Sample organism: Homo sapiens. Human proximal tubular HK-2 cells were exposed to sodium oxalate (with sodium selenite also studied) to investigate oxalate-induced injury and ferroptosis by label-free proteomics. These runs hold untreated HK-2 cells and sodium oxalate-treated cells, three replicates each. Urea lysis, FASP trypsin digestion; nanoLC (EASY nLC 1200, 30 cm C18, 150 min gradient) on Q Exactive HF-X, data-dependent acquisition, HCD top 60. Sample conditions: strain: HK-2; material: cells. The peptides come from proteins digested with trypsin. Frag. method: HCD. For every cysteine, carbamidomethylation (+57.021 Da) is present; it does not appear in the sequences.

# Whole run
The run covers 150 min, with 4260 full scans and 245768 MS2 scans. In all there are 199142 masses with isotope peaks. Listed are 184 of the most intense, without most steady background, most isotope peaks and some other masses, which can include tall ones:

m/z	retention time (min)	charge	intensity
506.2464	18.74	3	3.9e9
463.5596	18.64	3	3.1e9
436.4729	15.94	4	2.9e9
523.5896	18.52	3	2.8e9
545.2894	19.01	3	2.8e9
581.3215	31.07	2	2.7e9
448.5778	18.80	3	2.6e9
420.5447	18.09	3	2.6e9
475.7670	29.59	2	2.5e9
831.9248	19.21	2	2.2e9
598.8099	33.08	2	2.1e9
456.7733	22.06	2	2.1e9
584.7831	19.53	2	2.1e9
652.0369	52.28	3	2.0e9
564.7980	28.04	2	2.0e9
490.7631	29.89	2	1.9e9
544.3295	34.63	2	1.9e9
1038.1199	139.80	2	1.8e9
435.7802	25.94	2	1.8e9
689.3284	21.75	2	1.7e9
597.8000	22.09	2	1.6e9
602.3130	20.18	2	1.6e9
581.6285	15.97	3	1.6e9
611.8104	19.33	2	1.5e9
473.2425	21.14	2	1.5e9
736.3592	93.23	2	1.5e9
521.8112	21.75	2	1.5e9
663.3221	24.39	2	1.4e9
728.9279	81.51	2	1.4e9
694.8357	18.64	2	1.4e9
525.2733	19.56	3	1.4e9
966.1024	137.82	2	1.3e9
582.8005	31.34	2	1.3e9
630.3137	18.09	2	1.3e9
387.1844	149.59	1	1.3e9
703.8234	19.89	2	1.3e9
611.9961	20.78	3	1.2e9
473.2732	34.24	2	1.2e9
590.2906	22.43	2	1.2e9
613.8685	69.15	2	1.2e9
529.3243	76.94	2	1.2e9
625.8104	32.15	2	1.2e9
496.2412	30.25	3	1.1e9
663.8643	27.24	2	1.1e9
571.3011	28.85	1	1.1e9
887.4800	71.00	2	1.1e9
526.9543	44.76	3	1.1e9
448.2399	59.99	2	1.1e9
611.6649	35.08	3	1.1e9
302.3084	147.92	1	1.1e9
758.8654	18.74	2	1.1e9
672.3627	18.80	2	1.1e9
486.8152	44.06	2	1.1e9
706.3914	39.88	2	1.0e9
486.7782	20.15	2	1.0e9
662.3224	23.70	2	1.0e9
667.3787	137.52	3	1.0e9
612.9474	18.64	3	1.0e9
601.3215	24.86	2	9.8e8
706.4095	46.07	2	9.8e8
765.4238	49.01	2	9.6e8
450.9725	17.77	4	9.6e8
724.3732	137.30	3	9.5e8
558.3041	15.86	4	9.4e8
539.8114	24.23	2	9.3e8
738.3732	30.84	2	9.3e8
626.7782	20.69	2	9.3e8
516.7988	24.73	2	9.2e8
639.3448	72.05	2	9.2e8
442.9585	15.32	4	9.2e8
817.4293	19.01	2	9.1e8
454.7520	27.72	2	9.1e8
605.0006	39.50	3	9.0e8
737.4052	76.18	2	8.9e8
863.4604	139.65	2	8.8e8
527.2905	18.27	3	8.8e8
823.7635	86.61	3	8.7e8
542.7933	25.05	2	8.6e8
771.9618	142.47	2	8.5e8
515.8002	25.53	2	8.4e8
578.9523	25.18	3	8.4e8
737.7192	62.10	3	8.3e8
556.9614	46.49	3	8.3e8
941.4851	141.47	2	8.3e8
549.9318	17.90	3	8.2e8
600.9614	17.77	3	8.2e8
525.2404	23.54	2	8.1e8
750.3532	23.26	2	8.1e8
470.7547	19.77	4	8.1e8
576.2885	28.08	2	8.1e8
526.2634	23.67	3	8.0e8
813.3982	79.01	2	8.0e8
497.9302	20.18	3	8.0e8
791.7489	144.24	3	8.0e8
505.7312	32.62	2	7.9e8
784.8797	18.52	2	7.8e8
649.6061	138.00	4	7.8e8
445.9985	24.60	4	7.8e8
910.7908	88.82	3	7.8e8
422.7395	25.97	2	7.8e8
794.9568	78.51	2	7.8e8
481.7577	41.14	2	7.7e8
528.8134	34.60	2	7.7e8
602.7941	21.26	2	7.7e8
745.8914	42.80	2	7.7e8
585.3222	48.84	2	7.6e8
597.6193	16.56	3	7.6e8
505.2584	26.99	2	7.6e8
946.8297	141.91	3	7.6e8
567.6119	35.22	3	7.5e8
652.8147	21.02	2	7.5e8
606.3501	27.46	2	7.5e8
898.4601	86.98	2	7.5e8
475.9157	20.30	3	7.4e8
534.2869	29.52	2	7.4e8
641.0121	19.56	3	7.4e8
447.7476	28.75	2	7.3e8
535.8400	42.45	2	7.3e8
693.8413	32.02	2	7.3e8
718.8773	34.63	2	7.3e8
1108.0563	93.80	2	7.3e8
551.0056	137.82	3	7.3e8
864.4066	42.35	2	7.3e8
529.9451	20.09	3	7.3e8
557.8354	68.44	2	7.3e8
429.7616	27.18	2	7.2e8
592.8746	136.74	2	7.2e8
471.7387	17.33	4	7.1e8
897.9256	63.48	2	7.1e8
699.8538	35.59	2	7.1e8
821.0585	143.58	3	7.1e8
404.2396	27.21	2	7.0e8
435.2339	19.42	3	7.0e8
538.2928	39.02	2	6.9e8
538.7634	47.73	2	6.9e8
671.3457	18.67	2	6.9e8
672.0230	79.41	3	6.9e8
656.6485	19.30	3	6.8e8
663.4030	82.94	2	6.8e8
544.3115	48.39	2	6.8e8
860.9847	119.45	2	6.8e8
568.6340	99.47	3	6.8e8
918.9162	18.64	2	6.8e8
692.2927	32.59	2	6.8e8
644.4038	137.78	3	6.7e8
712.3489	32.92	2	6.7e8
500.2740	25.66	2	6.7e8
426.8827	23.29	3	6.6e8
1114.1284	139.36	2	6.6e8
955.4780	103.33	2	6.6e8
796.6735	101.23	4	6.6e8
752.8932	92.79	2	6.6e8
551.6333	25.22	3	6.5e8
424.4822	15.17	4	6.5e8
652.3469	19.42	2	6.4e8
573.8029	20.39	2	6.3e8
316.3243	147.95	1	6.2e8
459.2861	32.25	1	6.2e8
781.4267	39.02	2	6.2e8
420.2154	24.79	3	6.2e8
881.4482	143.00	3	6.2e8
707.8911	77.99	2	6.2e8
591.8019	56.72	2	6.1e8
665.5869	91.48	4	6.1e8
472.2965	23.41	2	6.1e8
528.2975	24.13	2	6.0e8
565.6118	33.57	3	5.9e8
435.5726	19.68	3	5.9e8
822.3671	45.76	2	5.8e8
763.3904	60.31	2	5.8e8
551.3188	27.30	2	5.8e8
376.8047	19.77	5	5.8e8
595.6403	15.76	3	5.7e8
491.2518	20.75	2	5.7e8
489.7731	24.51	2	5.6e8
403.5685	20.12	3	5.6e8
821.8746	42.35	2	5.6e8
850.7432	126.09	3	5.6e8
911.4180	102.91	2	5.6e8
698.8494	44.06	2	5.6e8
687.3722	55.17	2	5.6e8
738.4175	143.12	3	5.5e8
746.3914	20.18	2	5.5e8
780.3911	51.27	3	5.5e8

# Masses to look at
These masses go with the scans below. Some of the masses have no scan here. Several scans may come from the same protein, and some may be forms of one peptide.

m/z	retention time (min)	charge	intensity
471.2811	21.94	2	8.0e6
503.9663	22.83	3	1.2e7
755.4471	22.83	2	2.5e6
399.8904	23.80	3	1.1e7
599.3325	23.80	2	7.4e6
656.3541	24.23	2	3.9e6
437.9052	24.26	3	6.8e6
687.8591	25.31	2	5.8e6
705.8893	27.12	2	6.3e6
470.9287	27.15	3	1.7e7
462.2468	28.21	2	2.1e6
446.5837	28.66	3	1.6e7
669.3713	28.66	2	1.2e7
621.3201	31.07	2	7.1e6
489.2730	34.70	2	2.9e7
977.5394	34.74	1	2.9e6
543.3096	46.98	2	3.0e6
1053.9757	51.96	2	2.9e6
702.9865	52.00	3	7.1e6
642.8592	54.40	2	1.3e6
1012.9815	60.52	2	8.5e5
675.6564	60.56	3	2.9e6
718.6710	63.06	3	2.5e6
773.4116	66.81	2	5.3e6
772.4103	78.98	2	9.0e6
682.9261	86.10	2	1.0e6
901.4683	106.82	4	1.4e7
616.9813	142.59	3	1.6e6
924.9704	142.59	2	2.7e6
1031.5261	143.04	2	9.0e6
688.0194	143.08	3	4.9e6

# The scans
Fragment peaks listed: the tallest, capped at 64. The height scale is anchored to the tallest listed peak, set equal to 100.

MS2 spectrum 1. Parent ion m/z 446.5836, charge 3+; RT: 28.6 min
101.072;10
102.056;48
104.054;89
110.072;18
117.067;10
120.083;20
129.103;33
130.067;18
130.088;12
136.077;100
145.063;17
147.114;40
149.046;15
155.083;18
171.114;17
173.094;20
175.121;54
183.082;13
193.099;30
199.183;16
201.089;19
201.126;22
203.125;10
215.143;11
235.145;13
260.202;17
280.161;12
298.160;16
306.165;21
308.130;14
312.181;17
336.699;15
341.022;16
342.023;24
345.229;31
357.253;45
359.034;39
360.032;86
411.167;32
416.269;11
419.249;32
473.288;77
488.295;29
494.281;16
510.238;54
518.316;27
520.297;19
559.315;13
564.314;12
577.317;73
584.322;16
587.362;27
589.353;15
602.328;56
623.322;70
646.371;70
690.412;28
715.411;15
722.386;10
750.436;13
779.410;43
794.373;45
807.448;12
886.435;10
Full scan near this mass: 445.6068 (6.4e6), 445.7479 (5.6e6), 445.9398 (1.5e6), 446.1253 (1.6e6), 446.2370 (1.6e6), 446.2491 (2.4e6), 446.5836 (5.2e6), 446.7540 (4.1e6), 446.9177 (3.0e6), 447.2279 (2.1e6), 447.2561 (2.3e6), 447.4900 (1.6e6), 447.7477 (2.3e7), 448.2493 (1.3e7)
Sequence: SAHDVILEGAGLR (prob. 99%)
Protein: Laminin subunit gamma-2 (LAMC2, Q13753)
Matched peaks:
m/z 175.12: y1 +R
m/z 345.23: y3 +GL
m/z 416.27: y4 +A
m/z 473.29: y5 +G
m/z 602.33: y6 +E
m/z 715.41: y7 +L
m/z 411.17: b4
m/z 510.24: b5 +V
m/z 623.32: b6 +I
m/z 584.32: y6-H2O
m/z 102.06: imm E
m/z 110.07: imm H

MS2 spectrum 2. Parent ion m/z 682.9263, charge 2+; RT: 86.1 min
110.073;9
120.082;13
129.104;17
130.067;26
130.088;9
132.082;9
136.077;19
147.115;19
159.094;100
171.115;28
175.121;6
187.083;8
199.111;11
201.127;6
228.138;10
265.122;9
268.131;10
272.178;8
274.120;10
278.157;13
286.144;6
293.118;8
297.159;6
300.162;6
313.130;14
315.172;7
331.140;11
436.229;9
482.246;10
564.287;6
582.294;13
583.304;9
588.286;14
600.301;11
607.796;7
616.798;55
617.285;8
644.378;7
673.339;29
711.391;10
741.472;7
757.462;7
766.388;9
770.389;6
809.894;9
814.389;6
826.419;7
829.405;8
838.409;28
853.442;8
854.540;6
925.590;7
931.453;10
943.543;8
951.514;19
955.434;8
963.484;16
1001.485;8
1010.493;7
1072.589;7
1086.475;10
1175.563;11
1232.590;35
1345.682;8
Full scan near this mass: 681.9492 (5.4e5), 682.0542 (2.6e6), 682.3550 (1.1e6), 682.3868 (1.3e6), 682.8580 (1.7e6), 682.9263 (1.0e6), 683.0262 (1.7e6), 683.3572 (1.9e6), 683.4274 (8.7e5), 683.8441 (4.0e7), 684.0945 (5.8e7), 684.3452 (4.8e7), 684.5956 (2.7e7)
Sequence: TPIQALTLAPAIR (prob. 65%)
Protein: ATP-dependent RNA helicase DDX24 (DDX24, Q9GZR7), if the peptide is right
Matched peaks:
m/z 175.12: y1 +R
m/z 741.47: y7
m/z 854.54: y8 +L
m/z 925.59: y9 +A
m/z 199.11: b2 +TP
m/z 171.12: a2

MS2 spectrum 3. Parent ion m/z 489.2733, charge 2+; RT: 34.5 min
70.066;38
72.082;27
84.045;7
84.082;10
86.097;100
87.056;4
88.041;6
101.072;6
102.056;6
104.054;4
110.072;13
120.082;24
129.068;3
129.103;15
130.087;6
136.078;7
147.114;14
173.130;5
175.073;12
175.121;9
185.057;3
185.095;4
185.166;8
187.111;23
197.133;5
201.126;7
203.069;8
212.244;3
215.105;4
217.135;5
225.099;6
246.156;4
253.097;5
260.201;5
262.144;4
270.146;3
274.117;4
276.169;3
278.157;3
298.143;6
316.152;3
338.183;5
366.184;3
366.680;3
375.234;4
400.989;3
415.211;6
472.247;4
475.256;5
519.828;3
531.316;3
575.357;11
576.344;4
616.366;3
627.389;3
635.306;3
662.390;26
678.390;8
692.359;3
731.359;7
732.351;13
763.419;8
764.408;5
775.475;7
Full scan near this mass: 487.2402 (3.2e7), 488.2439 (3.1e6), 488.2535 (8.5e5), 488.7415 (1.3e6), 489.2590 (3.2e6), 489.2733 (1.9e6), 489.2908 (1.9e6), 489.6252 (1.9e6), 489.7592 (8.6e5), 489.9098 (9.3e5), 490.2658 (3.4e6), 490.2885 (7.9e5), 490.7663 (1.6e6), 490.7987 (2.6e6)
Sequence: DSLSSLVTR (prob. 99%)
Protein: Laminin subunit gamma-2 (LAMC2, Q13753)
Matched peaks:
m/z 175.12: y1 +R
m/z 276.17: y2 +T
m/z 375.23: y3 +V
m/z 575.36: y5 +SL
m/z 662.39: y6 +S
m/z 775.48: y7 +L
m/z 203.07: b2 +DS
m/z 316.15: b3 +L
m/z 185.06: b2-H2O
m/z 298.14: b3-H2O
m/z 88.04: a1
m/z 175.07: a2
m/z 72.08: imm V
m/z 86.10: imm L/I

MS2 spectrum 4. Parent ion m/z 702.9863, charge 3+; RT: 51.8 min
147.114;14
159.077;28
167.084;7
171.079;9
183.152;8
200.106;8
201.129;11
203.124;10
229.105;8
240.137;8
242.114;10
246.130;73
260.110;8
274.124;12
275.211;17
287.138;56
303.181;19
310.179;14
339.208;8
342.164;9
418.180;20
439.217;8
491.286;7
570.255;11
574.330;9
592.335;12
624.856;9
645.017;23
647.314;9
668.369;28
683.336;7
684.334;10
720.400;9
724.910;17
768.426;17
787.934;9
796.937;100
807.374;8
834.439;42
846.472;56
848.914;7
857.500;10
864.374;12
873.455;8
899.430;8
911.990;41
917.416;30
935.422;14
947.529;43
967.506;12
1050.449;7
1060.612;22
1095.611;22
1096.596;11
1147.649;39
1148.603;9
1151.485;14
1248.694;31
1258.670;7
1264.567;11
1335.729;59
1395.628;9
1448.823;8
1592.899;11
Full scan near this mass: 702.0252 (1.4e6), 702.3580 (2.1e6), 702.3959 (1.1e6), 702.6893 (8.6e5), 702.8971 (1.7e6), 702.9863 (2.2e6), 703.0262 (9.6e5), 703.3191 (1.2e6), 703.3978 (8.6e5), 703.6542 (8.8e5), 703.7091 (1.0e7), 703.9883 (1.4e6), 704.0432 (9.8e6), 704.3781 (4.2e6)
Sequence: CLPGFHMLTDAGCTQDQR (prob. 90%)
Protein: Laminin subunit gamma-2 (LAMC2, Q13753)
Matched peaks:
m/z 303.18: y2 +QR
m/z 647.31: y5 +TQD
m/z 864.37: y7 +GC
m/z 935.42: y8 +A
m/z 1050.45: y9 +D
m/z 1151.49: y10 +T
m/z 1264.57: y11 +L
m/z 1395.63: y12 +M
m/z 917.42: y16 2+
m/z 274.12: b2 +CL
m/z 246.13: a2

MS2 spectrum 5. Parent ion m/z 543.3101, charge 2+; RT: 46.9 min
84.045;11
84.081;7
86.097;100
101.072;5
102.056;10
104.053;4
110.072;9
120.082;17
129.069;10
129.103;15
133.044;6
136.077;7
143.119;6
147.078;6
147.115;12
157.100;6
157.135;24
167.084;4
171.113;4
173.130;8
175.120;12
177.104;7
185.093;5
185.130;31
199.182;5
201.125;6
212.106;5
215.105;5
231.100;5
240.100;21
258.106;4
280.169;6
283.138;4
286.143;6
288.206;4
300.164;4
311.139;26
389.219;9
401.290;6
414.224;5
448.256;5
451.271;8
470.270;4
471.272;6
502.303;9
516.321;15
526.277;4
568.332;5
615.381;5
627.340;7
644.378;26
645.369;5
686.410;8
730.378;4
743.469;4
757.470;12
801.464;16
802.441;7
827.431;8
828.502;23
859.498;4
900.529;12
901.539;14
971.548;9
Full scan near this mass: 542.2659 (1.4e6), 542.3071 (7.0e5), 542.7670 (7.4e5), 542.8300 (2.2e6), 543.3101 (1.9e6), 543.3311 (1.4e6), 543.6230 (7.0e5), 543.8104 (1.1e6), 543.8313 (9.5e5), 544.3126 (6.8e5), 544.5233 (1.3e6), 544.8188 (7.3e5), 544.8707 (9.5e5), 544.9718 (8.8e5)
Sequence: EQALQDILR (prob. 99%)
Protein: Laminin subunit gamma-2 (LAMC2, Q13753)
Matched peaks:
m/z 175.12: y1 +R
m/z 288.21: y2 +L
m/z 401.29: y3 +I
m/z 516.32: y4 +D
m/z 644.38: y5 +Q
m/z 757.47: y6 +L
m/z 828.50: y7 +A
m/z 258.11: b2 +EQ
m/z 627.34: y5-NH3
m/z 470.27: y8-NH3 2+
m/z 240.10: b2-H2O
m/z 311.14: b3-H2O
m/z 102.06: a1
m/z 157.14: internal AL-CO
m/z 185.13: internal AL
m/z 84.05: imm E-H2O
m/z 86.10: imm L/I
m/z 101.07: imm Q

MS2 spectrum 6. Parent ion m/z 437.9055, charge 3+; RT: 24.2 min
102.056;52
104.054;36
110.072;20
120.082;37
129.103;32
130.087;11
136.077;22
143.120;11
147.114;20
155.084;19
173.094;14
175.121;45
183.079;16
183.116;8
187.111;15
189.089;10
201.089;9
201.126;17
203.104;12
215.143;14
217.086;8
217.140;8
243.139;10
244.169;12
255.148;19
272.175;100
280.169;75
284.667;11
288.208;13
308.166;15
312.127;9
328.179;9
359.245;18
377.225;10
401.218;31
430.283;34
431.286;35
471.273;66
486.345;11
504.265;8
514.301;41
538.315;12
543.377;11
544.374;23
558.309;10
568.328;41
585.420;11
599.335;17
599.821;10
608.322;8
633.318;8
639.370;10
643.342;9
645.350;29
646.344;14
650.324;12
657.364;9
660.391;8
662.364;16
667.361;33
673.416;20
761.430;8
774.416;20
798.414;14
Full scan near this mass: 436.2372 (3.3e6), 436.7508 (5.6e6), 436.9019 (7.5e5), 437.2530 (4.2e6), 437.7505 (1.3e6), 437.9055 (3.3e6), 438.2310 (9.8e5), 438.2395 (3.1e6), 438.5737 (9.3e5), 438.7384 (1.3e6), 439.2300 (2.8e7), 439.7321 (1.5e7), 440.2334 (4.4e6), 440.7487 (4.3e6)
Sequence: NGRPLEMIEPR (prob. 99%)
Protein: Small ribosomal subunit protein uS9 (RPS16, P62249)
Matched peaks:
m/z 175.12: y1 +R
m/z 272.18: y2 +P
m/z 401.22: y3 +E
m/z 514.30: y4 +I
m/z 645.35: y5 +M
m/z 599.34: y10 2+
m/z 328.18: b3 +NGR
m/z 538.32: b5 +PL
m/z 667.36: b6 +E
m/z 798.41: b7 +M
m/z 255.15: y2-NH3
m/z 650.32: b6-NH3
m/z 639.37: a6
m/z 102.06: imm E
m/z 104.05: imm M

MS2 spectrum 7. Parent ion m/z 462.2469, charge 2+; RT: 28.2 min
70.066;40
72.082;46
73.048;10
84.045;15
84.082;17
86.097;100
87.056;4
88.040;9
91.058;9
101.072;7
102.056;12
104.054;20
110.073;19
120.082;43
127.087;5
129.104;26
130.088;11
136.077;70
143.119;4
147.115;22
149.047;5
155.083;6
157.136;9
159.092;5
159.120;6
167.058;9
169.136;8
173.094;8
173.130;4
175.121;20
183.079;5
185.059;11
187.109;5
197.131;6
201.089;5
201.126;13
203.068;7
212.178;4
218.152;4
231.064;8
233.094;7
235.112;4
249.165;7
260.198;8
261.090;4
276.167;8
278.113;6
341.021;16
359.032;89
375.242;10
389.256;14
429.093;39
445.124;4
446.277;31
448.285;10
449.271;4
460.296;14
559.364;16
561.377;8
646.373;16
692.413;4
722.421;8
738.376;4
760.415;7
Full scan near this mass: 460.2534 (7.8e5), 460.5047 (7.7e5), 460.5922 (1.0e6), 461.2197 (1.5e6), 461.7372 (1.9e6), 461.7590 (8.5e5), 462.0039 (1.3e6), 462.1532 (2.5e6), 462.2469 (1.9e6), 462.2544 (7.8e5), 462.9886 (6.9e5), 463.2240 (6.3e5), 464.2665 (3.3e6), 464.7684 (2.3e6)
Sequence: YNWAITR (prob. 90%)
Protein: Small ribosomal subunit protein mS26 (MRPS26, Q9BYN8)
Matched peaks:
m/z 175.12: y1 +R
m/z 276.17: y2 +T
m/z 389.26: y3 +I
m/z 460.30: y4 +A
m/z 646.37: y5 +W
m/z 760.42: y6 +N
m/z 278.11: b2 +YN
m/z 261.09: b2-NH3
m/z 86.10: imm L/I
m/z 87.06: imm N
m/z 136.08: imm Y
m/z 159.09: imm W

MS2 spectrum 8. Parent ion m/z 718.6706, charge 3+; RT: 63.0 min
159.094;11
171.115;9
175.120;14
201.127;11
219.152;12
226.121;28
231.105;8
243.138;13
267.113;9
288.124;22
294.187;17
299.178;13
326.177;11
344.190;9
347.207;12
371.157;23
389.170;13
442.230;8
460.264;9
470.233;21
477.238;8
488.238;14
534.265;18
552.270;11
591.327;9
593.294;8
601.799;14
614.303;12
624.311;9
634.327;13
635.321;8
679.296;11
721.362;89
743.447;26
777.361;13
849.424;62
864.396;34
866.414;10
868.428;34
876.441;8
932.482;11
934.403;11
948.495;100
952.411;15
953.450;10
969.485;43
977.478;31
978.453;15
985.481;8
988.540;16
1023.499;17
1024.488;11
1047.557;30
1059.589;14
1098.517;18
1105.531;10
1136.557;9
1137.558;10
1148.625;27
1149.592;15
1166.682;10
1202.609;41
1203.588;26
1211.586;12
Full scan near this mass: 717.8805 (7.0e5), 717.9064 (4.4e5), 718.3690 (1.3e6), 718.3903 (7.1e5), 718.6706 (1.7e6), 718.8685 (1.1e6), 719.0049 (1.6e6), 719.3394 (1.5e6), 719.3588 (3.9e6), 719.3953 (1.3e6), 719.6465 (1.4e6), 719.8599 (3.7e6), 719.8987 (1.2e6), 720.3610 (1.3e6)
Sequence: EHPSNNWSPQLSYFEYR (prob. 90%)
Protein: Laminin subunit gamma-2 (LAMC2, Q13753)
Matched peaks:
m/z 175.12: y1 +R
m/z 614.30: y4 +FEY
m/z 777.36: y5 +Y
m/z 864.40: y6 +S
m/z 977.48: y7 +L
m/z 1105.53: y8 +Q
m/z 601.80: y9 2+ +P
m/z 267.11: b2 +EH
m/z 159.09: imm W

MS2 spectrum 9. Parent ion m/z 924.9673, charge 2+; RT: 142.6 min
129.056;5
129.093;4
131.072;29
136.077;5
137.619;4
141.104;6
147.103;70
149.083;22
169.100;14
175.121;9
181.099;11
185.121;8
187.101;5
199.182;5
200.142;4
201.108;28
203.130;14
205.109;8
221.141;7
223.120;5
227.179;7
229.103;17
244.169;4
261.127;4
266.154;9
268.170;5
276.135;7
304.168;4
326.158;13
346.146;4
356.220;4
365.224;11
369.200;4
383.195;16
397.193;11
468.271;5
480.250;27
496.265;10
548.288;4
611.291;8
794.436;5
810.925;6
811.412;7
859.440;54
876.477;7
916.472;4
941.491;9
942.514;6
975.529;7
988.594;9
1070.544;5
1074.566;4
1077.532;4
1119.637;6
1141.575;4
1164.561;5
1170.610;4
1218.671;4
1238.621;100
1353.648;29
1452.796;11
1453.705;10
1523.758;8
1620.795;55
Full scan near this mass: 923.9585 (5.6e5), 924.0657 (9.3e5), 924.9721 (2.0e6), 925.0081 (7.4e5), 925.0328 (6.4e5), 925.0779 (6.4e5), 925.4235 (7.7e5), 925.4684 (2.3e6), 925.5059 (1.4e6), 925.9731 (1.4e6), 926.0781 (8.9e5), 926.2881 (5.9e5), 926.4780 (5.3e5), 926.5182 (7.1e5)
Sequence: MPPAVDPAEFFVLMER (prob. 99%)
Protein: Small ribosomal subunit protein mS26 (MRPS26, Q9BYN8)
Matched peaks:
m/z 175.12: y1 +R
m/z 304.17: y2 +E
m/z 548.29: y4 +LM
m/z 794.44: y6 +FV
m/z 941.49: y7 +F
m/z 1070.54: y8 +E
m/z 1141.58: y9 +A
m/z 1238.62: y10 +P
m/z 1353.65: y11 +D
m/z 1523.76: y13 +AV
m/z 1620.80: y14 +P
m/z 810.93: y14 2+
m/z 859.44: y15 2+ +P
m/z 229.10: b2 +MP
m/z 326.16: b3 +P
m/z 397.19: b4 +A
m/z 496.27: b5 +V
m/z 611.29: b6 +D
m/z 201.11: a2
m/z 369.20: a4
m/z 141.10: internal PA-CO
m/z 169.10: internal PA
m/z 266.15: internal PPA
m/z 383.20: internal PAVD
m/z 480.25: internal PPAVD

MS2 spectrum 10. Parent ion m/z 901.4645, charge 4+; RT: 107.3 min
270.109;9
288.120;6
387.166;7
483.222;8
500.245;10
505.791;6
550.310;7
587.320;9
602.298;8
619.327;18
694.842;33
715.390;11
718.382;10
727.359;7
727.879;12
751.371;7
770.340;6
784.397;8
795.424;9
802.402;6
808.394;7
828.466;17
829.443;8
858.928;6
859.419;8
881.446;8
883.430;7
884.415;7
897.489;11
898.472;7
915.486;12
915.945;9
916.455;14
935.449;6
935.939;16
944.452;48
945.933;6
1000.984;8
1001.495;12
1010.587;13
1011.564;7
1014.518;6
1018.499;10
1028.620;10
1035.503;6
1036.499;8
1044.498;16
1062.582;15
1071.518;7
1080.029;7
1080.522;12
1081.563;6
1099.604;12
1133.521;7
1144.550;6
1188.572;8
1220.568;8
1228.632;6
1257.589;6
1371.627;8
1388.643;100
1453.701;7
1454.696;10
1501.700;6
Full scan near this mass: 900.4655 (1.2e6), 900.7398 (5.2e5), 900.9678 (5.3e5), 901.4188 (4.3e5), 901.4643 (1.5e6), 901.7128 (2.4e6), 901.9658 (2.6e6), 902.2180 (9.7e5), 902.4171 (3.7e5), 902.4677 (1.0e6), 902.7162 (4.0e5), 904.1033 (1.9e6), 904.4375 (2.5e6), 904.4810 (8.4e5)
Sequence: LITQMQLSLAESEASLGNTNIPASDHYVGPNGFK (prob. 99%)
Protein: Laminin subunit gamma-2 (LAMC2, Q13753)
Matched peaks:
m/z 619.33: y6
m/z 718.38: y7 +V
m/z 881.45: y8 +Y
m/z 1018.50: y9 +H
m/z 1133.52: y10 +D
m/z 1220.57: y11 +S
m/z 1388.64: y13 +PA
m/z 694.84: y13 2+
m/z 751.37: y14 2+ +I
m/z 808.39: y15 2+ +N
m/z 858.93: y16 2+ +T
m/z 915.95: y17 2+ +N
m/z 944.45: y18 2+ +G
m/z 1000.98: y19 2+ +L
m/z 1044.50: y20 2+ +S
m/z 1080.03: y21 2+ +A
m/z 1144.55: y22 2+ +E
m/z 587.32: b5
m/z 715.39: b6 +Q
m/z 828.47: b7 +L
m/z 915.49: b8 +S
m/z 1099.60: b10 +LA
m/z 602.30: y6-NH3
m/z 1001.50: y9-NH3
m/z 1371.63: y13-NH3
m/z 935.45: y18-H2O 2+
m/z 935.94: y18-NH3 2+
m/z 1035.50: y20-H2O 2+
m/z 1071.52: y21-NH3 2+
m/z 897.49: b8-H2O
m/z 898.47: b8-NH3
m/z 1010.59: b9-H2O
m/z 1011.56: b9-NH3
m/z 270.11: internal AES-H2O
m/z 288.12: internal AES
m/z 1080.52: y21 2+ 13C

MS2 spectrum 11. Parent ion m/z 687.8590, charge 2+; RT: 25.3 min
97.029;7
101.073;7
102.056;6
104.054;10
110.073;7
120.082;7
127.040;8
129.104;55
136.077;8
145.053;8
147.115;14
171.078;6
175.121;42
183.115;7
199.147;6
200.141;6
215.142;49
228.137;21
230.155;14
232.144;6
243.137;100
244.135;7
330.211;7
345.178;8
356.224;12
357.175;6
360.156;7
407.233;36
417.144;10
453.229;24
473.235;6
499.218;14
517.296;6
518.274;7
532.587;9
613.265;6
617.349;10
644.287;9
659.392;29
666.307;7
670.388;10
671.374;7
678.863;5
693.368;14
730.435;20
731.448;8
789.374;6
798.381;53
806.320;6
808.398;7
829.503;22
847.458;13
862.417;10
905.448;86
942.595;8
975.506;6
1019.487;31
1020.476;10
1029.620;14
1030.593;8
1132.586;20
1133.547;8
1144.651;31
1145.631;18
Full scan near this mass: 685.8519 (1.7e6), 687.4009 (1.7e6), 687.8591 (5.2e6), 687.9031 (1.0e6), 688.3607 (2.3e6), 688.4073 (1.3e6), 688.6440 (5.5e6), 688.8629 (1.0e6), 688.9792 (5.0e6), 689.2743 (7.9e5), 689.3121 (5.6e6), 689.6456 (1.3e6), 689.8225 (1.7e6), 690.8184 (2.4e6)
Sequence: IEINPDSAQPYK (prob. 99%)
Protein: Hsc70-interacting protein (ST13, P50502) (or a close relative)
Matched peaks:
m/z 147.12: y1 +K
m/z 407.23: y3 +PY
m/z 693.37: y6 +SAQ
m/z 808.40: y7 +D
m/z 905.45: y8 +P
m/z 453.23: y8 2+
m/z 1019.49: y9 +N
m/z 1132.59: y10 +I
m/z 243.14: b2 +IE
m/z 356.22: b3 +I
m/z 129.10: y1-H2O
m/z 518.27: y4-NH3
m/z 215.14: a2
m/z 678.86: p-H2O 2+
m/z 101.07: imm Q
m/z 102.06: imm E
m/z 136.08: imm Y

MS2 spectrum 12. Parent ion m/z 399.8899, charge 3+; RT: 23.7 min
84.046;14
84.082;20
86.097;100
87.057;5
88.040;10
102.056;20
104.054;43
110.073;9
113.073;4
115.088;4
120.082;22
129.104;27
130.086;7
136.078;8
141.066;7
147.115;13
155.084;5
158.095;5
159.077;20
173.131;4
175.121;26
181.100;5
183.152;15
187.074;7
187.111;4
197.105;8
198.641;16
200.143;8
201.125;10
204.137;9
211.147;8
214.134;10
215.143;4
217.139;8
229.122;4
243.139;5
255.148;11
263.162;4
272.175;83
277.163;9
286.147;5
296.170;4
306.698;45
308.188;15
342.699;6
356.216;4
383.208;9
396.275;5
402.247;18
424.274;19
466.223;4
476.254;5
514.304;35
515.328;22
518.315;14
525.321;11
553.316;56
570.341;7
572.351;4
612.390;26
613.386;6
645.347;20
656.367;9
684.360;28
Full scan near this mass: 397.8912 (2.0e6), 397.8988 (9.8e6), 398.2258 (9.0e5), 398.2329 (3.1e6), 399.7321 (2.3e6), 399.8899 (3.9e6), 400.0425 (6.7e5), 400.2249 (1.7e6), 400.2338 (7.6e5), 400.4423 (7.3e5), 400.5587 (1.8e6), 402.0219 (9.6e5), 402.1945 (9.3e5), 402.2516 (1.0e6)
Compared with scan 6, this peptide measures about 114.05 Da lighter. Recurring here: that scan's y1, y2, y4 and y5. Moved by the same mass: scan 6's b3 to 214.13 (b2 here), b5 to 424.27 (b4 here), b6 to 553.32 (b5 here), b7 to 684.36 (b6 here).
Sequence: GRPLEMIEPR (prob. 99%)
Protein: Small ribosomal subunit protein uS9 (RPS16, P62249)
Matched peaks:
m/z 175.12: y1 +R
m/z 272.18: y2 +P
m/z 514.30: y4 +IE
m/z 645.35: y5 +M
m/z 214.13: b2 +GR
m/z 424.27: b4 +PL
m/z 553.32: b5 +E
m/z 277.16: b5 2+
m/z 684.36: b6 +M
m/z 158.10: y1-NH3
m/z 255.15: y2-NH3
m/z 383.21: y3-H2O
m/z 197.11: b2-NH3
m/z 396.28: a4
m/z 525.32: a5
m/z 656.37: a6
m/z 183.15: internal PL-CO
m/z 211.15: internal PL
m/z 215.14: internal LE-CO
m/z 243.14: internal LE
m/z 84.05: imm E-H2O
m/z 86.10: imm L/I
m/z 102.06: imm E
m/z 104.05: imm M

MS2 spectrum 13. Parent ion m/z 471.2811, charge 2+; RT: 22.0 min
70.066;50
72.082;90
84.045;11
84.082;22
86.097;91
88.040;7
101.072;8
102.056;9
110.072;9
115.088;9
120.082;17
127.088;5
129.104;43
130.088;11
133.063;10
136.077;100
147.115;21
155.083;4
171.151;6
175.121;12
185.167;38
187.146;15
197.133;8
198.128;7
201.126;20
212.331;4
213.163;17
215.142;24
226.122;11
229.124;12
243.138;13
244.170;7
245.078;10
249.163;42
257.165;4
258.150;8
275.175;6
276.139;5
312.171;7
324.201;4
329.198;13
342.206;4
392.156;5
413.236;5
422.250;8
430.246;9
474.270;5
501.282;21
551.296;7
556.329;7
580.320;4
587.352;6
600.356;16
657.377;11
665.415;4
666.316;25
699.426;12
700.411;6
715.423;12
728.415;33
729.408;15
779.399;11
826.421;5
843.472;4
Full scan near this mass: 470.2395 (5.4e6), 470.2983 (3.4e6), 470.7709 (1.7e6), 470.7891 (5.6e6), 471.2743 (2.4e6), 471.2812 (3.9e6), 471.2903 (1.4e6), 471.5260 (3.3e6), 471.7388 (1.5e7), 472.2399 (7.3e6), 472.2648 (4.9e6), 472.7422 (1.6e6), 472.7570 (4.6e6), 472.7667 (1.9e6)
Sequence: EIVVATPGR (prob. 90%)
Protein: ATP-dependent RNA helicase DDX24 (DDX24, Q9GZR7)
Matched peaks:
m/z 175.12: y1 +R
m/z 329.20: y3 +PG
m/z 430.25: y4 +T
m/z 501.28: y5 +A
m/z 600.36: y6 +V
m/z 699.43: y7 +V
m/z 243.14: b2 +EI
m/z 342.21: b3 +V
m/z 312.17: y3-NH3
m/z 324.20: b3-H2O
m/z 102.06: a1
m/z 215.14: a2
m/z 70.07: imm P
m/z 72.08: imm V
m/z 84.05: imm E-H2O
m/z 86.10: imm L/I

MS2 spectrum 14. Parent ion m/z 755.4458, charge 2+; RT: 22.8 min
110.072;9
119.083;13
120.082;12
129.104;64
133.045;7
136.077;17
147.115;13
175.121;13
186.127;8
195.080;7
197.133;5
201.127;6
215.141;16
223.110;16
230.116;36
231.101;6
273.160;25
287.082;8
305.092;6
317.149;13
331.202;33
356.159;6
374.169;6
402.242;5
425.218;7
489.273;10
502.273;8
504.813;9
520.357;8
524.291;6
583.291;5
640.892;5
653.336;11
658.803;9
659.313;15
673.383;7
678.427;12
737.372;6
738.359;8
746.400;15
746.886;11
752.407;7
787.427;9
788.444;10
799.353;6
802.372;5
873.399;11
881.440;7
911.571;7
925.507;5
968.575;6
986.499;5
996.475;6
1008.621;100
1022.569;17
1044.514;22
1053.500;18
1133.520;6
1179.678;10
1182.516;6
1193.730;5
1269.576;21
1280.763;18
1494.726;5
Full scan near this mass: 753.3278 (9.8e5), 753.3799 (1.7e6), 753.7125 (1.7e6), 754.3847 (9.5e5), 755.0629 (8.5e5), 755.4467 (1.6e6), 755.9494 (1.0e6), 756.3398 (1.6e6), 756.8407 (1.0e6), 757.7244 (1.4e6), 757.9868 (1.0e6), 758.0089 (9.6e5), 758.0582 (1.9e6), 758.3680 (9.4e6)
Sequence: TQSGKPPLLVSAPSK (prob. 99%)
Protein: ATP-dependent RNA helicase DDX24 (DDX24, Q9GZR7)
Matched peaks:
m/z 147.12: y1 +K
m/z 331.20: y3 +PS
m/z 402.24: y4 +A
m/z 489.27: y5 +S
m/z 911.57: y9
m/z 1008.62: y10 +P
m/z 504.81: y10 2+
m/z 1193.73: y12 +GK
m/z 1280.76: y13 +S
m/z 640.89: y13 2+
m/z 230.12: b2 +TQ
m/z 317.15: b3 +S
m/z 374.17: b4 +G
m/z 502.27: b5 +K
m/z 1179.68: b12
m/z 129.10: y1-H2O
m/z 356.16: b4-H2O
m/z 673.38: b14-H2O 2+
m/z 273.16: internal SGK
m/z 520.36: internal PPLLV

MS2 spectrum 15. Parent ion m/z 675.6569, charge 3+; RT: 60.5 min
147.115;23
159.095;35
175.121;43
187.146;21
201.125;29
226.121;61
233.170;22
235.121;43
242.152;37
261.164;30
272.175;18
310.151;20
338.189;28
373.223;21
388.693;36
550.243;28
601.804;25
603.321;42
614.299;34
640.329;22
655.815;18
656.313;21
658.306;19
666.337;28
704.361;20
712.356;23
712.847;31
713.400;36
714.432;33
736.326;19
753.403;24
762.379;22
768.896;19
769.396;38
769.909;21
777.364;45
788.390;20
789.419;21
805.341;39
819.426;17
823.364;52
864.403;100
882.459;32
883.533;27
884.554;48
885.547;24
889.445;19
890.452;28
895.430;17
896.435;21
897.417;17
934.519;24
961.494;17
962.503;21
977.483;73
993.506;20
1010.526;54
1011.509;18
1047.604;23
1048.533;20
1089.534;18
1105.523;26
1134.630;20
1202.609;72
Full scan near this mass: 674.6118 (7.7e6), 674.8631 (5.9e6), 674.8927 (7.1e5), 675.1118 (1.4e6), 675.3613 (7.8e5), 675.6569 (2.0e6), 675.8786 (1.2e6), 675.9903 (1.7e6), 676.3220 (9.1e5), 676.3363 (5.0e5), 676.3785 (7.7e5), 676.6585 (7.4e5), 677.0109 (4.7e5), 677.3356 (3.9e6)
Relative to scan 8, the neutral mass is about 129.04 Da lighter. The peaks in common include scan 8's y1, y4, y5, y6, y7 and y9 2+.
Sequence: HPSNNWSPQLSYFEYR (prob. 99%)
Protein: Laminin subunit gamma-2 (LAMC2, Q13753)
Matched peaks:
m/z 175.12: y1 +R
m/z 338.19: y2 +Y
m/z 614.30: y4 +FE
m/z 777.36: y5 +Y
m/z 864.40: y6 +S
m/z 977.48: y7 +L
m/z 1202.61: y9 +PQ
m/z 601.80: y9 2+
m/z 235.12: b2 +HP
m/z 550.24: b5 +SNN
m/z 736.33: b6 +W
m/z 823.36: b7 +S
m/z 805.34: b7-H2O
m/z 159.10: imm W

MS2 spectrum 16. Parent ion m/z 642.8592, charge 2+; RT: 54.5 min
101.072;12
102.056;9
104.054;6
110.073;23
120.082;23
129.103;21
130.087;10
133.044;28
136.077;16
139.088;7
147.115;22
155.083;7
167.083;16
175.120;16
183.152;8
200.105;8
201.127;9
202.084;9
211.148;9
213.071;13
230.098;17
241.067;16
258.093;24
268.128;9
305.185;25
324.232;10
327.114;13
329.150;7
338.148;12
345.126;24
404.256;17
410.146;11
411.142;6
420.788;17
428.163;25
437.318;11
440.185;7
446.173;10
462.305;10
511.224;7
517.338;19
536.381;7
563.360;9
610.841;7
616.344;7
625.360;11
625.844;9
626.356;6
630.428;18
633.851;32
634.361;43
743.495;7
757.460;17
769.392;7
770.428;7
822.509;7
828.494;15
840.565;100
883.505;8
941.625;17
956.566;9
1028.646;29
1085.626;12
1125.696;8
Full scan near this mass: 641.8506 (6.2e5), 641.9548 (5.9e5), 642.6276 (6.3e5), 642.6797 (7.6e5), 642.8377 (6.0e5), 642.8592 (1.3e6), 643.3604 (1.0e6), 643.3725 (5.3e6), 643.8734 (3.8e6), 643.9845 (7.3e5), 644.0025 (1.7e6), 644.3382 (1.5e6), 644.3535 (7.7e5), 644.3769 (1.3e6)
Relative to scan 5, the neutral mass is about 199.10 Da heavier. Recurring here: that scan's y1, y6 and y7.
Sequence: QAEQALQDILR (prob. 85%)
Protein: Laminin subunit gamma-2 (LAMC2, Q13753)
Matched peaks:
m/z 175.12: y1 +R
m/z 757.46: y6
m/z 828.49: y7 +A
m/z 956.57: y8 +Q
m/z 200.11: b2 +QA
m/z 329.15: b3 +E
m/z 769.39: b7
m/z 440.19: b4-NH3
m/z 511.22: b5-NH3
m/z 101.07: a1
m/z 633.85: p-H2O 2+
m/z 102.06: imm E

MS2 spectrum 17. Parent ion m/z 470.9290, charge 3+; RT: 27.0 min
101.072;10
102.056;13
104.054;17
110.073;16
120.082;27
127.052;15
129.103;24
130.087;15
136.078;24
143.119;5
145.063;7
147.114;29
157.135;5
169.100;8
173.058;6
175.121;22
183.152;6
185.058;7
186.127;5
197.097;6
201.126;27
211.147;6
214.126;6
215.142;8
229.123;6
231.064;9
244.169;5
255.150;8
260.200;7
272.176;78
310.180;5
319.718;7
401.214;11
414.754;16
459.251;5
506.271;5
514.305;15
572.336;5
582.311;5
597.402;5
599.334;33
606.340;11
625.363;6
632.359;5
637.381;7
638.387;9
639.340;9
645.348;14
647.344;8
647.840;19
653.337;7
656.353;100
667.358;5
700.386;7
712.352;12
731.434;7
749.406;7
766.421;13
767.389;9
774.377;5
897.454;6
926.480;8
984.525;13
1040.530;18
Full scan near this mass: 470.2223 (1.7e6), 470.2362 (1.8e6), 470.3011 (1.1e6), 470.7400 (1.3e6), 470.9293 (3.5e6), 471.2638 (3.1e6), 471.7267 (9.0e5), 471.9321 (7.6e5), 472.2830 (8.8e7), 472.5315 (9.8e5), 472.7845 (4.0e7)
Against scan 6, the neutral mass is about 99.07 Da heavier. The peaks in common include scan 6's y1, y2, y3, y4, y5 and y10 2+. Shifted by that mass: that scan's b5 to 637.38 (b6 here), b6 to 766.42 (b7 here).
Sequence: VNGRPLEMIEPR (prob. 99%)
Protein: Small ribosomal subunit protein uS9 (RPS16, P62249)
Matched peaks:
m/z 175.12: y1 +R
m/z 272.18: y2 +P
m/z 401.21: y3 +E
m/z 514.31: y4 +I
m/z 645.35: y5 +M
m/z 774.38: y6 +E
m/z 984.53: y8 +PL
m/z 599.33: y10 2+ +GR
m/z 656.35: y11 2+ +N
m/z 214.13: b4 2+
m/z 637.38: b6 +PL
m/z 766.42: b7 +E
m/z 897.45: b8 +M
m/z 255.15: y2-NH3
m/z 647.34: y11-H2O 2+
m/z 647.84: y11-NH3 2+
m/z 197.10: b2-NH3
m/z 749.41: b7-NH3
m/z 186.13: a2
m/z 183.15: internal PL-CO
m/z 211.15: internal PL
m/z 102.06: imm E
m/z 104.05: imm M

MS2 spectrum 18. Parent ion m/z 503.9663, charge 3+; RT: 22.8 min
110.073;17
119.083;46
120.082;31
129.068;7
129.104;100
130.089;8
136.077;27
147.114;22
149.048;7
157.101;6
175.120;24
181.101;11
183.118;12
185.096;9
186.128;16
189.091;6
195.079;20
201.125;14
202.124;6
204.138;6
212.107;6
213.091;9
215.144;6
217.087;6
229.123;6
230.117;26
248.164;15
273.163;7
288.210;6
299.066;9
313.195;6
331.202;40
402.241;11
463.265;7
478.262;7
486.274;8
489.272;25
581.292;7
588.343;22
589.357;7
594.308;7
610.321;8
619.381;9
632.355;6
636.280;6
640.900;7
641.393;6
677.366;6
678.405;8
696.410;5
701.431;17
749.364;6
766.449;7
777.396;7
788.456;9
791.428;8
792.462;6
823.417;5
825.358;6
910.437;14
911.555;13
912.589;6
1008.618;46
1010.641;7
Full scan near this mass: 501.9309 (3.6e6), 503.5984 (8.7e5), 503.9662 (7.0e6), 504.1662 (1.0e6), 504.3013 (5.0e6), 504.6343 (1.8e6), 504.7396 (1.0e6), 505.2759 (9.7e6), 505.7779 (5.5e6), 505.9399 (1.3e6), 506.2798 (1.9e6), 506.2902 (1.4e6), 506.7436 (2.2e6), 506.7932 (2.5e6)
Same neutral mass as scan 14, in a different charge state and at about the same time. The peaks in common include that scan's b2, y1, y3, y4, y5, y9, y10 and y13 2+.
Sequence: TQSGKPPLLVSAPSK (prob. 99%)
Protein: ATP-dependent RNA helicase DDX24 (DDX24, Q9GZR7)
Matched peaks:
m/z 147.11: y1 +K
m/z 331.20: y3 +PS
m/z 402.24: y4 +A
m/z 489.27: y5 +S
m/z 588.34: y6 +V
m/z 701.43: y7 +L
m/z 911.56: y9 +PL
m/z 1008.62: y10 +P
m/z 640.90: y13 2+ +SGK
m/z 230.12: b2 +TQ
m/z 129.10: y1-H2O
m/z 130.09: y1-NH3
m/z 313.20: y3-H2O
m/z 157.10: y3-H2O 2+
m/z 696.41: y14-NH3 2+
m/z 212.11: b2-H2O
m/z 213.09: b2-NH3
m/z 202.12: a2

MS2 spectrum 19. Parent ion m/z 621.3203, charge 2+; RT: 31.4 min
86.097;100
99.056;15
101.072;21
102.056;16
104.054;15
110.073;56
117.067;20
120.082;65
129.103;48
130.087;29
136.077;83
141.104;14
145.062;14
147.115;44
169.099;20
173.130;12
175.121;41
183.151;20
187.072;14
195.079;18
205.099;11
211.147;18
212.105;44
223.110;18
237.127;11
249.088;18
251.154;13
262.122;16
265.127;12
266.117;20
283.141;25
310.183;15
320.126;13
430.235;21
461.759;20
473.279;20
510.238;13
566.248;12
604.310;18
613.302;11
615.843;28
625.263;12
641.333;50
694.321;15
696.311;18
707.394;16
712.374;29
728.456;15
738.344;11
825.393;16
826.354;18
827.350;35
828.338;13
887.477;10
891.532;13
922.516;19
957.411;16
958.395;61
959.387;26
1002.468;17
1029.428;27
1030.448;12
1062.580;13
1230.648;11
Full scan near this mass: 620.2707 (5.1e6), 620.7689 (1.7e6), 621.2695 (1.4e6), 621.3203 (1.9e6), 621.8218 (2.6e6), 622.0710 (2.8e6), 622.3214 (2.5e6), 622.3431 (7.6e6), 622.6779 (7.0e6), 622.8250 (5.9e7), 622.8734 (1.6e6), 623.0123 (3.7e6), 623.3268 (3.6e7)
Sequence: FGDPLAPNPADK (prob. 99%)
Protein: Laminin subunit gamma-2 (LAMC2, Q13753)
Matched peaks:
m/z 147.12: y1 +K
m/z 430.24: y4 +PAD
m/z 641.33: y6 +PN
m/z 712.37: y7 +A
m/z 922.52: y9 +PL
m/z 461.76: y9 2+
m/z 205.10: b2 +FG
m/z 320.13: b3 +D
m/z 129.10: y1-H2O
m/z 130.09: y1-NH3
m/z 283.14: internal APN
m/z 86.10: imm L/I
m/z 120.08: imm F

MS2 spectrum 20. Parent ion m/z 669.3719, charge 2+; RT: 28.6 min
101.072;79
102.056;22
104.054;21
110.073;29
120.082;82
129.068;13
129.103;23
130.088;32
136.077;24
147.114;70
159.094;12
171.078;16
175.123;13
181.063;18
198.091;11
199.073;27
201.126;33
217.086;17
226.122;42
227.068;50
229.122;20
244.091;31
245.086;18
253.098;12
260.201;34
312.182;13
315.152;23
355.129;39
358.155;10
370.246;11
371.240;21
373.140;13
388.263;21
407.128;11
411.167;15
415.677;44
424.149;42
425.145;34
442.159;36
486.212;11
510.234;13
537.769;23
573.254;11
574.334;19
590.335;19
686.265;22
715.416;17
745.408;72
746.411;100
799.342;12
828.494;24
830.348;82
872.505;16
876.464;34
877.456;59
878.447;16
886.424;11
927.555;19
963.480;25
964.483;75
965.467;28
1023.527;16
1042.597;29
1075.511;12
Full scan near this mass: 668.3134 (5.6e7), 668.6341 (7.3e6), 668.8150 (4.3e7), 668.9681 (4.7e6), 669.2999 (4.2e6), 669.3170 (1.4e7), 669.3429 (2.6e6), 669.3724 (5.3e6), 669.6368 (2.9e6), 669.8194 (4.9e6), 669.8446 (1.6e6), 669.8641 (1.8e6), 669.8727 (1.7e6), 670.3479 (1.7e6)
The same neutral mass as scan 1, at another charge and at about the same time. Recurring here: scan 1's b4, b5, y1 and y7.
Sequence: SAHDVILEGAGLR (prob. 85%)
Protein: Laminin subunit gamma-2 (LAMC2, Q13753)
Matched peaks:
m/z 175.12: y1 +R
m/z 715.42: y7
m/z 828.49: y8 +I
m/z 927.56: y9 +V
m/z 1042.60: y10 +D
m/z 590.34: y11 2+ +H
m/z 411.17: b4
m/z 510.23: b5 +V
m/z 102.06: imm E
m/z 110.07: imm H

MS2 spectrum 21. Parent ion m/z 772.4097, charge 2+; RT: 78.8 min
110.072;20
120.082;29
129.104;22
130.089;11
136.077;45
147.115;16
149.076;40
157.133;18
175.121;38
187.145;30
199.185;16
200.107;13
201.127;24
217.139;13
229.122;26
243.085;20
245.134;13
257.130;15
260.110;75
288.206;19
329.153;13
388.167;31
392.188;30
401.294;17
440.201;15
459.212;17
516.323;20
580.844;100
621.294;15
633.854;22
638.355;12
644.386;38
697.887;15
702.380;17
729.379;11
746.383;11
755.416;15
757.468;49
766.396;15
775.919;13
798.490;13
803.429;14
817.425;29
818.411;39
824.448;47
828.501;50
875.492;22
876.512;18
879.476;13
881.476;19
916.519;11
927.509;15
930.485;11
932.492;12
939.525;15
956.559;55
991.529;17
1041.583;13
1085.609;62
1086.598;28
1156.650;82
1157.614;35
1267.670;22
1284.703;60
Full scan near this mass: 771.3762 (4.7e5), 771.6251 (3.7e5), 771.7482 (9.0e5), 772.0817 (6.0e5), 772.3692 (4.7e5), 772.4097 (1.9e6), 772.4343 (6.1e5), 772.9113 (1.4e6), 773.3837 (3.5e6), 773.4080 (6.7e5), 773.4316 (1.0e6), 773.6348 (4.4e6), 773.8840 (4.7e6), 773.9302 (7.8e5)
Relative to scan 16, the neutral mass is about 259.10 Da heavier. Recurring here: that scan's y1, y6, y7 and y8. Shifted by that mass: that scan's b2 to 459.21 (b4 here).
Sequence: MQQAEQALQDILR (prob. 99%)
Protein: Laminin subunit gamma-2 (LAMC2, Q13753)
Matched peaks:
m/z 175.12: y1 +R
m/z 288.21: y2 +L
m/z 401.29: y3 +I
m/z 516.32: y4 +D
m/z 644.39: y5 +Q
m/z 757.47: y6 +L
m/z 828.50: y7 +A
m/z 956.56: y8 +Q
m/z 1085.61: y9 +E
m/z 1156.65: y10 +A
m/z 1284.70: y11 +Q
m/z 260.11: b2 +MQ
m/z 388.17: b3 +Q
m/z 459.21: b4 +A
m/z 939.53: y8-NH3
m/z 1267.67: y11-NH3
m/z 633.85: y11-H2O 2+
m/z 697.89: y12-H2O 2+
m/z 243.09: b2-NH3

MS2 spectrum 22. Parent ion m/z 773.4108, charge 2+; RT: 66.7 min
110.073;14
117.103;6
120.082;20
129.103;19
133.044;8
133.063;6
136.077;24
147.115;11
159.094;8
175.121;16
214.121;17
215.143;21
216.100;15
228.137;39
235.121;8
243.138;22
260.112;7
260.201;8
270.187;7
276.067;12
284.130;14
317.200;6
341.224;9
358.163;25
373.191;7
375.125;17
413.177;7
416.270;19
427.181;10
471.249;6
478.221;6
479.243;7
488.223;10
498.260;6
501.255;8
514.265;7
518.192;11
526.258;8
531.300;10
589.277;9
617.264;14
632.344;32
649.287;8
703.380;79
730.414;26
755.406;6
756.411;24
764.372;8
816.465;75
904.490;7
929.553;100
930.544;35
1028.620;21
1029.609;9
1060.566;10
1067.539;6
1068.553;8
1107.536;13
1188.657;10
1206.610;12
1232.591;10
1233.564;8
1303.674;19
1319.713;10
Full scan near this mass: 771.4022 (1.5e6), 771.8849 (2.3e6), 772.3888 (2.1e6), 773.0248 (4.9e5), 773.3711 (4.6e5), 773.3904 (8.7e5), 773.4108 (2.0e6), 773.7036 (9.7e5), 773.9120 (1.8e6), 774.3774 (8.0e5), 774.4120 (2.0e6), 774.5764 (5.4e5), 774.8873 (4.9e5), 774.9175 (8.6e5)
Sequence: LEDCVLLATDVAAR (prob. 99%)
Protein: ATP-dependent RNA helicase DDX24 (DDX24, Q9GZR7)
Matched peaks:
m/z 175.12: y1 +R
m/z 317.20: y3 +AA
m/z 416.27: y4 +V
m/z 531.30: y5 +D
m/z 632.34: y6 +T
m/z 703.38: y7 +A
m/z 816.47: y8 +L
m/z 929.55: y9 +L
m/z 1028.62: y10 +V
m/z 1188.66: y11 +C
m/z 1303.67: y12 +D
m/z 243.14: b2 +LE
m/z 358.16: b3 +D
m/z 518.19: b4 +C
m/z 617.26: b5 +V
m/z 514.27: y5-NH3
m/z 215.14: a2
m/z 276.07: internal DC
m/z 373.19: internal CVL
m/z 488.22: internal DCVL
m/z 133.04: imm C(cam)

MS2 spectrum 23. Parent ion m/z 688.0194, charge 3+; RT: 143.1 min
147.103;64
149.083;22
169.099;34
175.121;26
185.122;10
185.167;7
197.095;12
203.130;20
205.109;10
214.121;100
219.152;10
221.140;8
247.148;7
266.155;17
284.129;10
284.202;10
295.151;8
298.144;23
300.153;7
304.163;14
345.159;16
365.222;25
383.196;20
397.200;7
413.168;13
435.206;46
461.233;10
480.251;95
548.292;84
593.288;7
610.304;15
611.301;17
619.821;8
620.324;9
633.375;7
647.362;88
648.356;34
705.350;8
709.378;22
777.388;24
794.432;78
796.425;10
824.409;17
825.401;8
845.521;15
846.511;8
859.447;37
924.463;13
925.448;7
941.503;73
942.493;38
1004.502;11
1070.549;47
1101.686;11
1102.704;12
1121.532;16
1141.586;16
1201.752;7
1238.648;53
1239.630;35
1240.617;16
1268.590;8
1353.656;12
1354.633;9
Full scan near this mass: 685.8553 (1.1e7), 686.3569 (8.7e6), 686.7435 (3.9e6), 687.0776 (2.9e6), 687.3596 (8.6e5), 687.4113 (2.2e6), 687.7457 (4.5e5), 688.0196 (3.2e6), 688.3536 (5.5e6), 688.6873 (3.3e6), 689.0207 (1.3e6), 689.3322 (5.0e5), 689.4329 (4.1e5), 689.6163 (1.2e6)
Relative to scan 9, this peptide measures about 213.12 Da heavier. Shared peaks include scan 9's y4, y6, y7, y8, y9, y10, y11 and y15 2+. Shifted by that mass: that scan's b4 to 610.30 (b6 here), b5 to 709.38 (b7 here), b6 to 824.41 (b8 here).
Sequence: VNMPPAVDPAEFFVLMER (prob. 99%)
Protein: Small ribosomal subunit protein mS26 (MRPS26, Q9BYN8)
Matched peaks:
m/z 175.12: y1 +R
m/z 304.16: y2 +E
m/z 435.21: y3 +M
m/z 548.29: y4 +L
m/z 647.36: y5 +V
m/z 794.43: y6 +F
m/z 941.50: y7 +F
m/z 1070.55: y8 +E
m/z 1141.59: y9 +A
m/z 1238.65: y10 +P
m/z 619.82: y10 2+
m/z 1353.66: y11 +D
m/z 859.45: y15 2+
m/z 214.12: b2 +VN
m/z 345.16: b3 +M
m/z 610.30: b6 +PPA
m/z 709.38: b7 +V
m/z 824.41: b8 +D
m/z 1121.53: b11 +PAE
m/z 1268.59: b12 +F
m/z 924.46: y7-NH3
m/z 611.30: y10-NH3 2+
m/z 197.10: b2-NH3
m/z 593.29: b6-NH3
m/z 1240.62: a12
m/z 169.10: internal PA
m/z 219.15: internal FV-CO
m/z 247.15: internal FV
m/z 266.16: internal PPA
m/z 284.13: internal DPA
m/z 298.14: internal PAE
m/z 365.22: internal PPAV
m/z 383.20: internal PAVD
m/z 413.17: internal DPAE
m/z 480.25: internal PPAVD
m/z 620.32: y10 2+ 13C

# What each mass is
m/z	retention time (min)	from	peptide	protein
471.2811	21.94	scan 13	EIVVATPGR	DDX24
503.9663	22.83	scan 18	TQSGKPPLLVSAPSK	DDX24
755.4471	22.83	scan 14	TQSGKPPLLVSAPSK	DDX24
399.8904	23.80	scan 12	GRPLEMIEPR	RPS16
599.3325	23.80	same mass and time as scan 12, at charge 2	GRPLEMIEPR	RPS16
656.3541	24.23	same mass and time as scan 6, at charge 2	NGRPLEMIEPR	RPS16
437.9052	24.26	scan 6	NGRPLEMIEPR	RPS16
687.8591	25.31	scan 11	IEINPDSAQPYK	ST13 (or a close relative)
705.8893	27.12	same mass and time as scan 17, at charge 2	VNGRPLEMIEPR	RPS16
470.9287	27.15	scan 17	VNGRPLEMIEPR	RPS16
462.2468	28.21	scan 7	YNWAITR	MRPS26
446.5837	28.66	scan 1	SAHDVILEGAGLR	LAMC2
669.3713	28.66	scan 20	SAHDVILEGAGLR	LAMC2
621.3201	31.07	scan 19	FGDPLAPNPADK	LAMC2
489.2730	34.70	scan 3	DSLSSLVTR	LAMC2
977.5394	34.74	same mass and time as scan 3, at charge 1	DSLSSLVTR	LAMC2
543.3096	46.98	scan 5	EQALQDILR	LAMC2
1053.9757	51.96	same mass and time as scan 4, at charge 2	CLPGFHMLTDAGCTQDQR	LAMC2
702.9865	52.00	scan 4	CLPGFHMLTDAGCTQDQR	LAMC2
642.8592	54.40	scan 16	QAEQALQDILR	LAMC2
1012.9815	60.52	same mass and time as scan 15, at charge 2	HPSNNWSPQLSYFEYR	LAMC2
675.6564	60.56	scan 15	HPSNNWSPQLSYFEYR	LAMC2
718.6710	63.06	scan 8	EHPSNNWSPQLSYFEYR	LAMC2
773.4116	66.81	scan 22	LEDCVLLATDVAAR	DDX24
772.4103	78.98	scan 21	MQQAEQALQDILR	LAMC2
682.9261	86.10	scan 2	TPIQALTLAPAIR (uncertain)	DDX24, if the peptide is right
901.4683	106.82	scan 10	LITQMQLSLAESEASLGNTNIPASDHYVGPNGFK	LAMC2
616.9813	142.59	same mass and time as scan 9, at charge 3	MPPAVDPAEFFVLMER	MRPS26
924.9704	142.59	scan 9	MPPAVDPAEFFVLMER	MRPS26
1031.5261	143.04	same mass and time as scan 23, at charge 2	VNMPPAVDPAEFFVLMER	MRPS26
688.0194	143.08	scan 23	VNMPPAVDPAEFFVLMER	MRPS26

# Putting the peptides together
- Scans 1, 3, 4, 5, 8, 10, 15, 16, 19, 20 and 21: 10 peptides of Laminin subunit gamma-2 (LAMC2, Q13753). These scans cover residues 116-133, 283-295, 321-337, 558-569, 653-665, 722-755 and 879-887 of its 1193 residues.
- Scans 6, 12 and 17: 3 peptides of Small ribosomal subunit protein uS9 (RPS16, P62249). These scans cover residues 34-45 of its 146 residues.
- Scans 7, 9 and 23: 3 peptides of Small ribosomal subunit protein mS26 (MRPS26, Q9BYN8). These scans cover residues 42-59 and 187-193 of its 205 residues.
- Scans 13, 14, 18 and 22: 3 peptides of ATP-dependent RNA helicase DDX24 (DDX24, Q9GZR7). These scans cover residues 439-447, 636-649 and 811-825 of its 859 residues. Scan 2 may belong here too.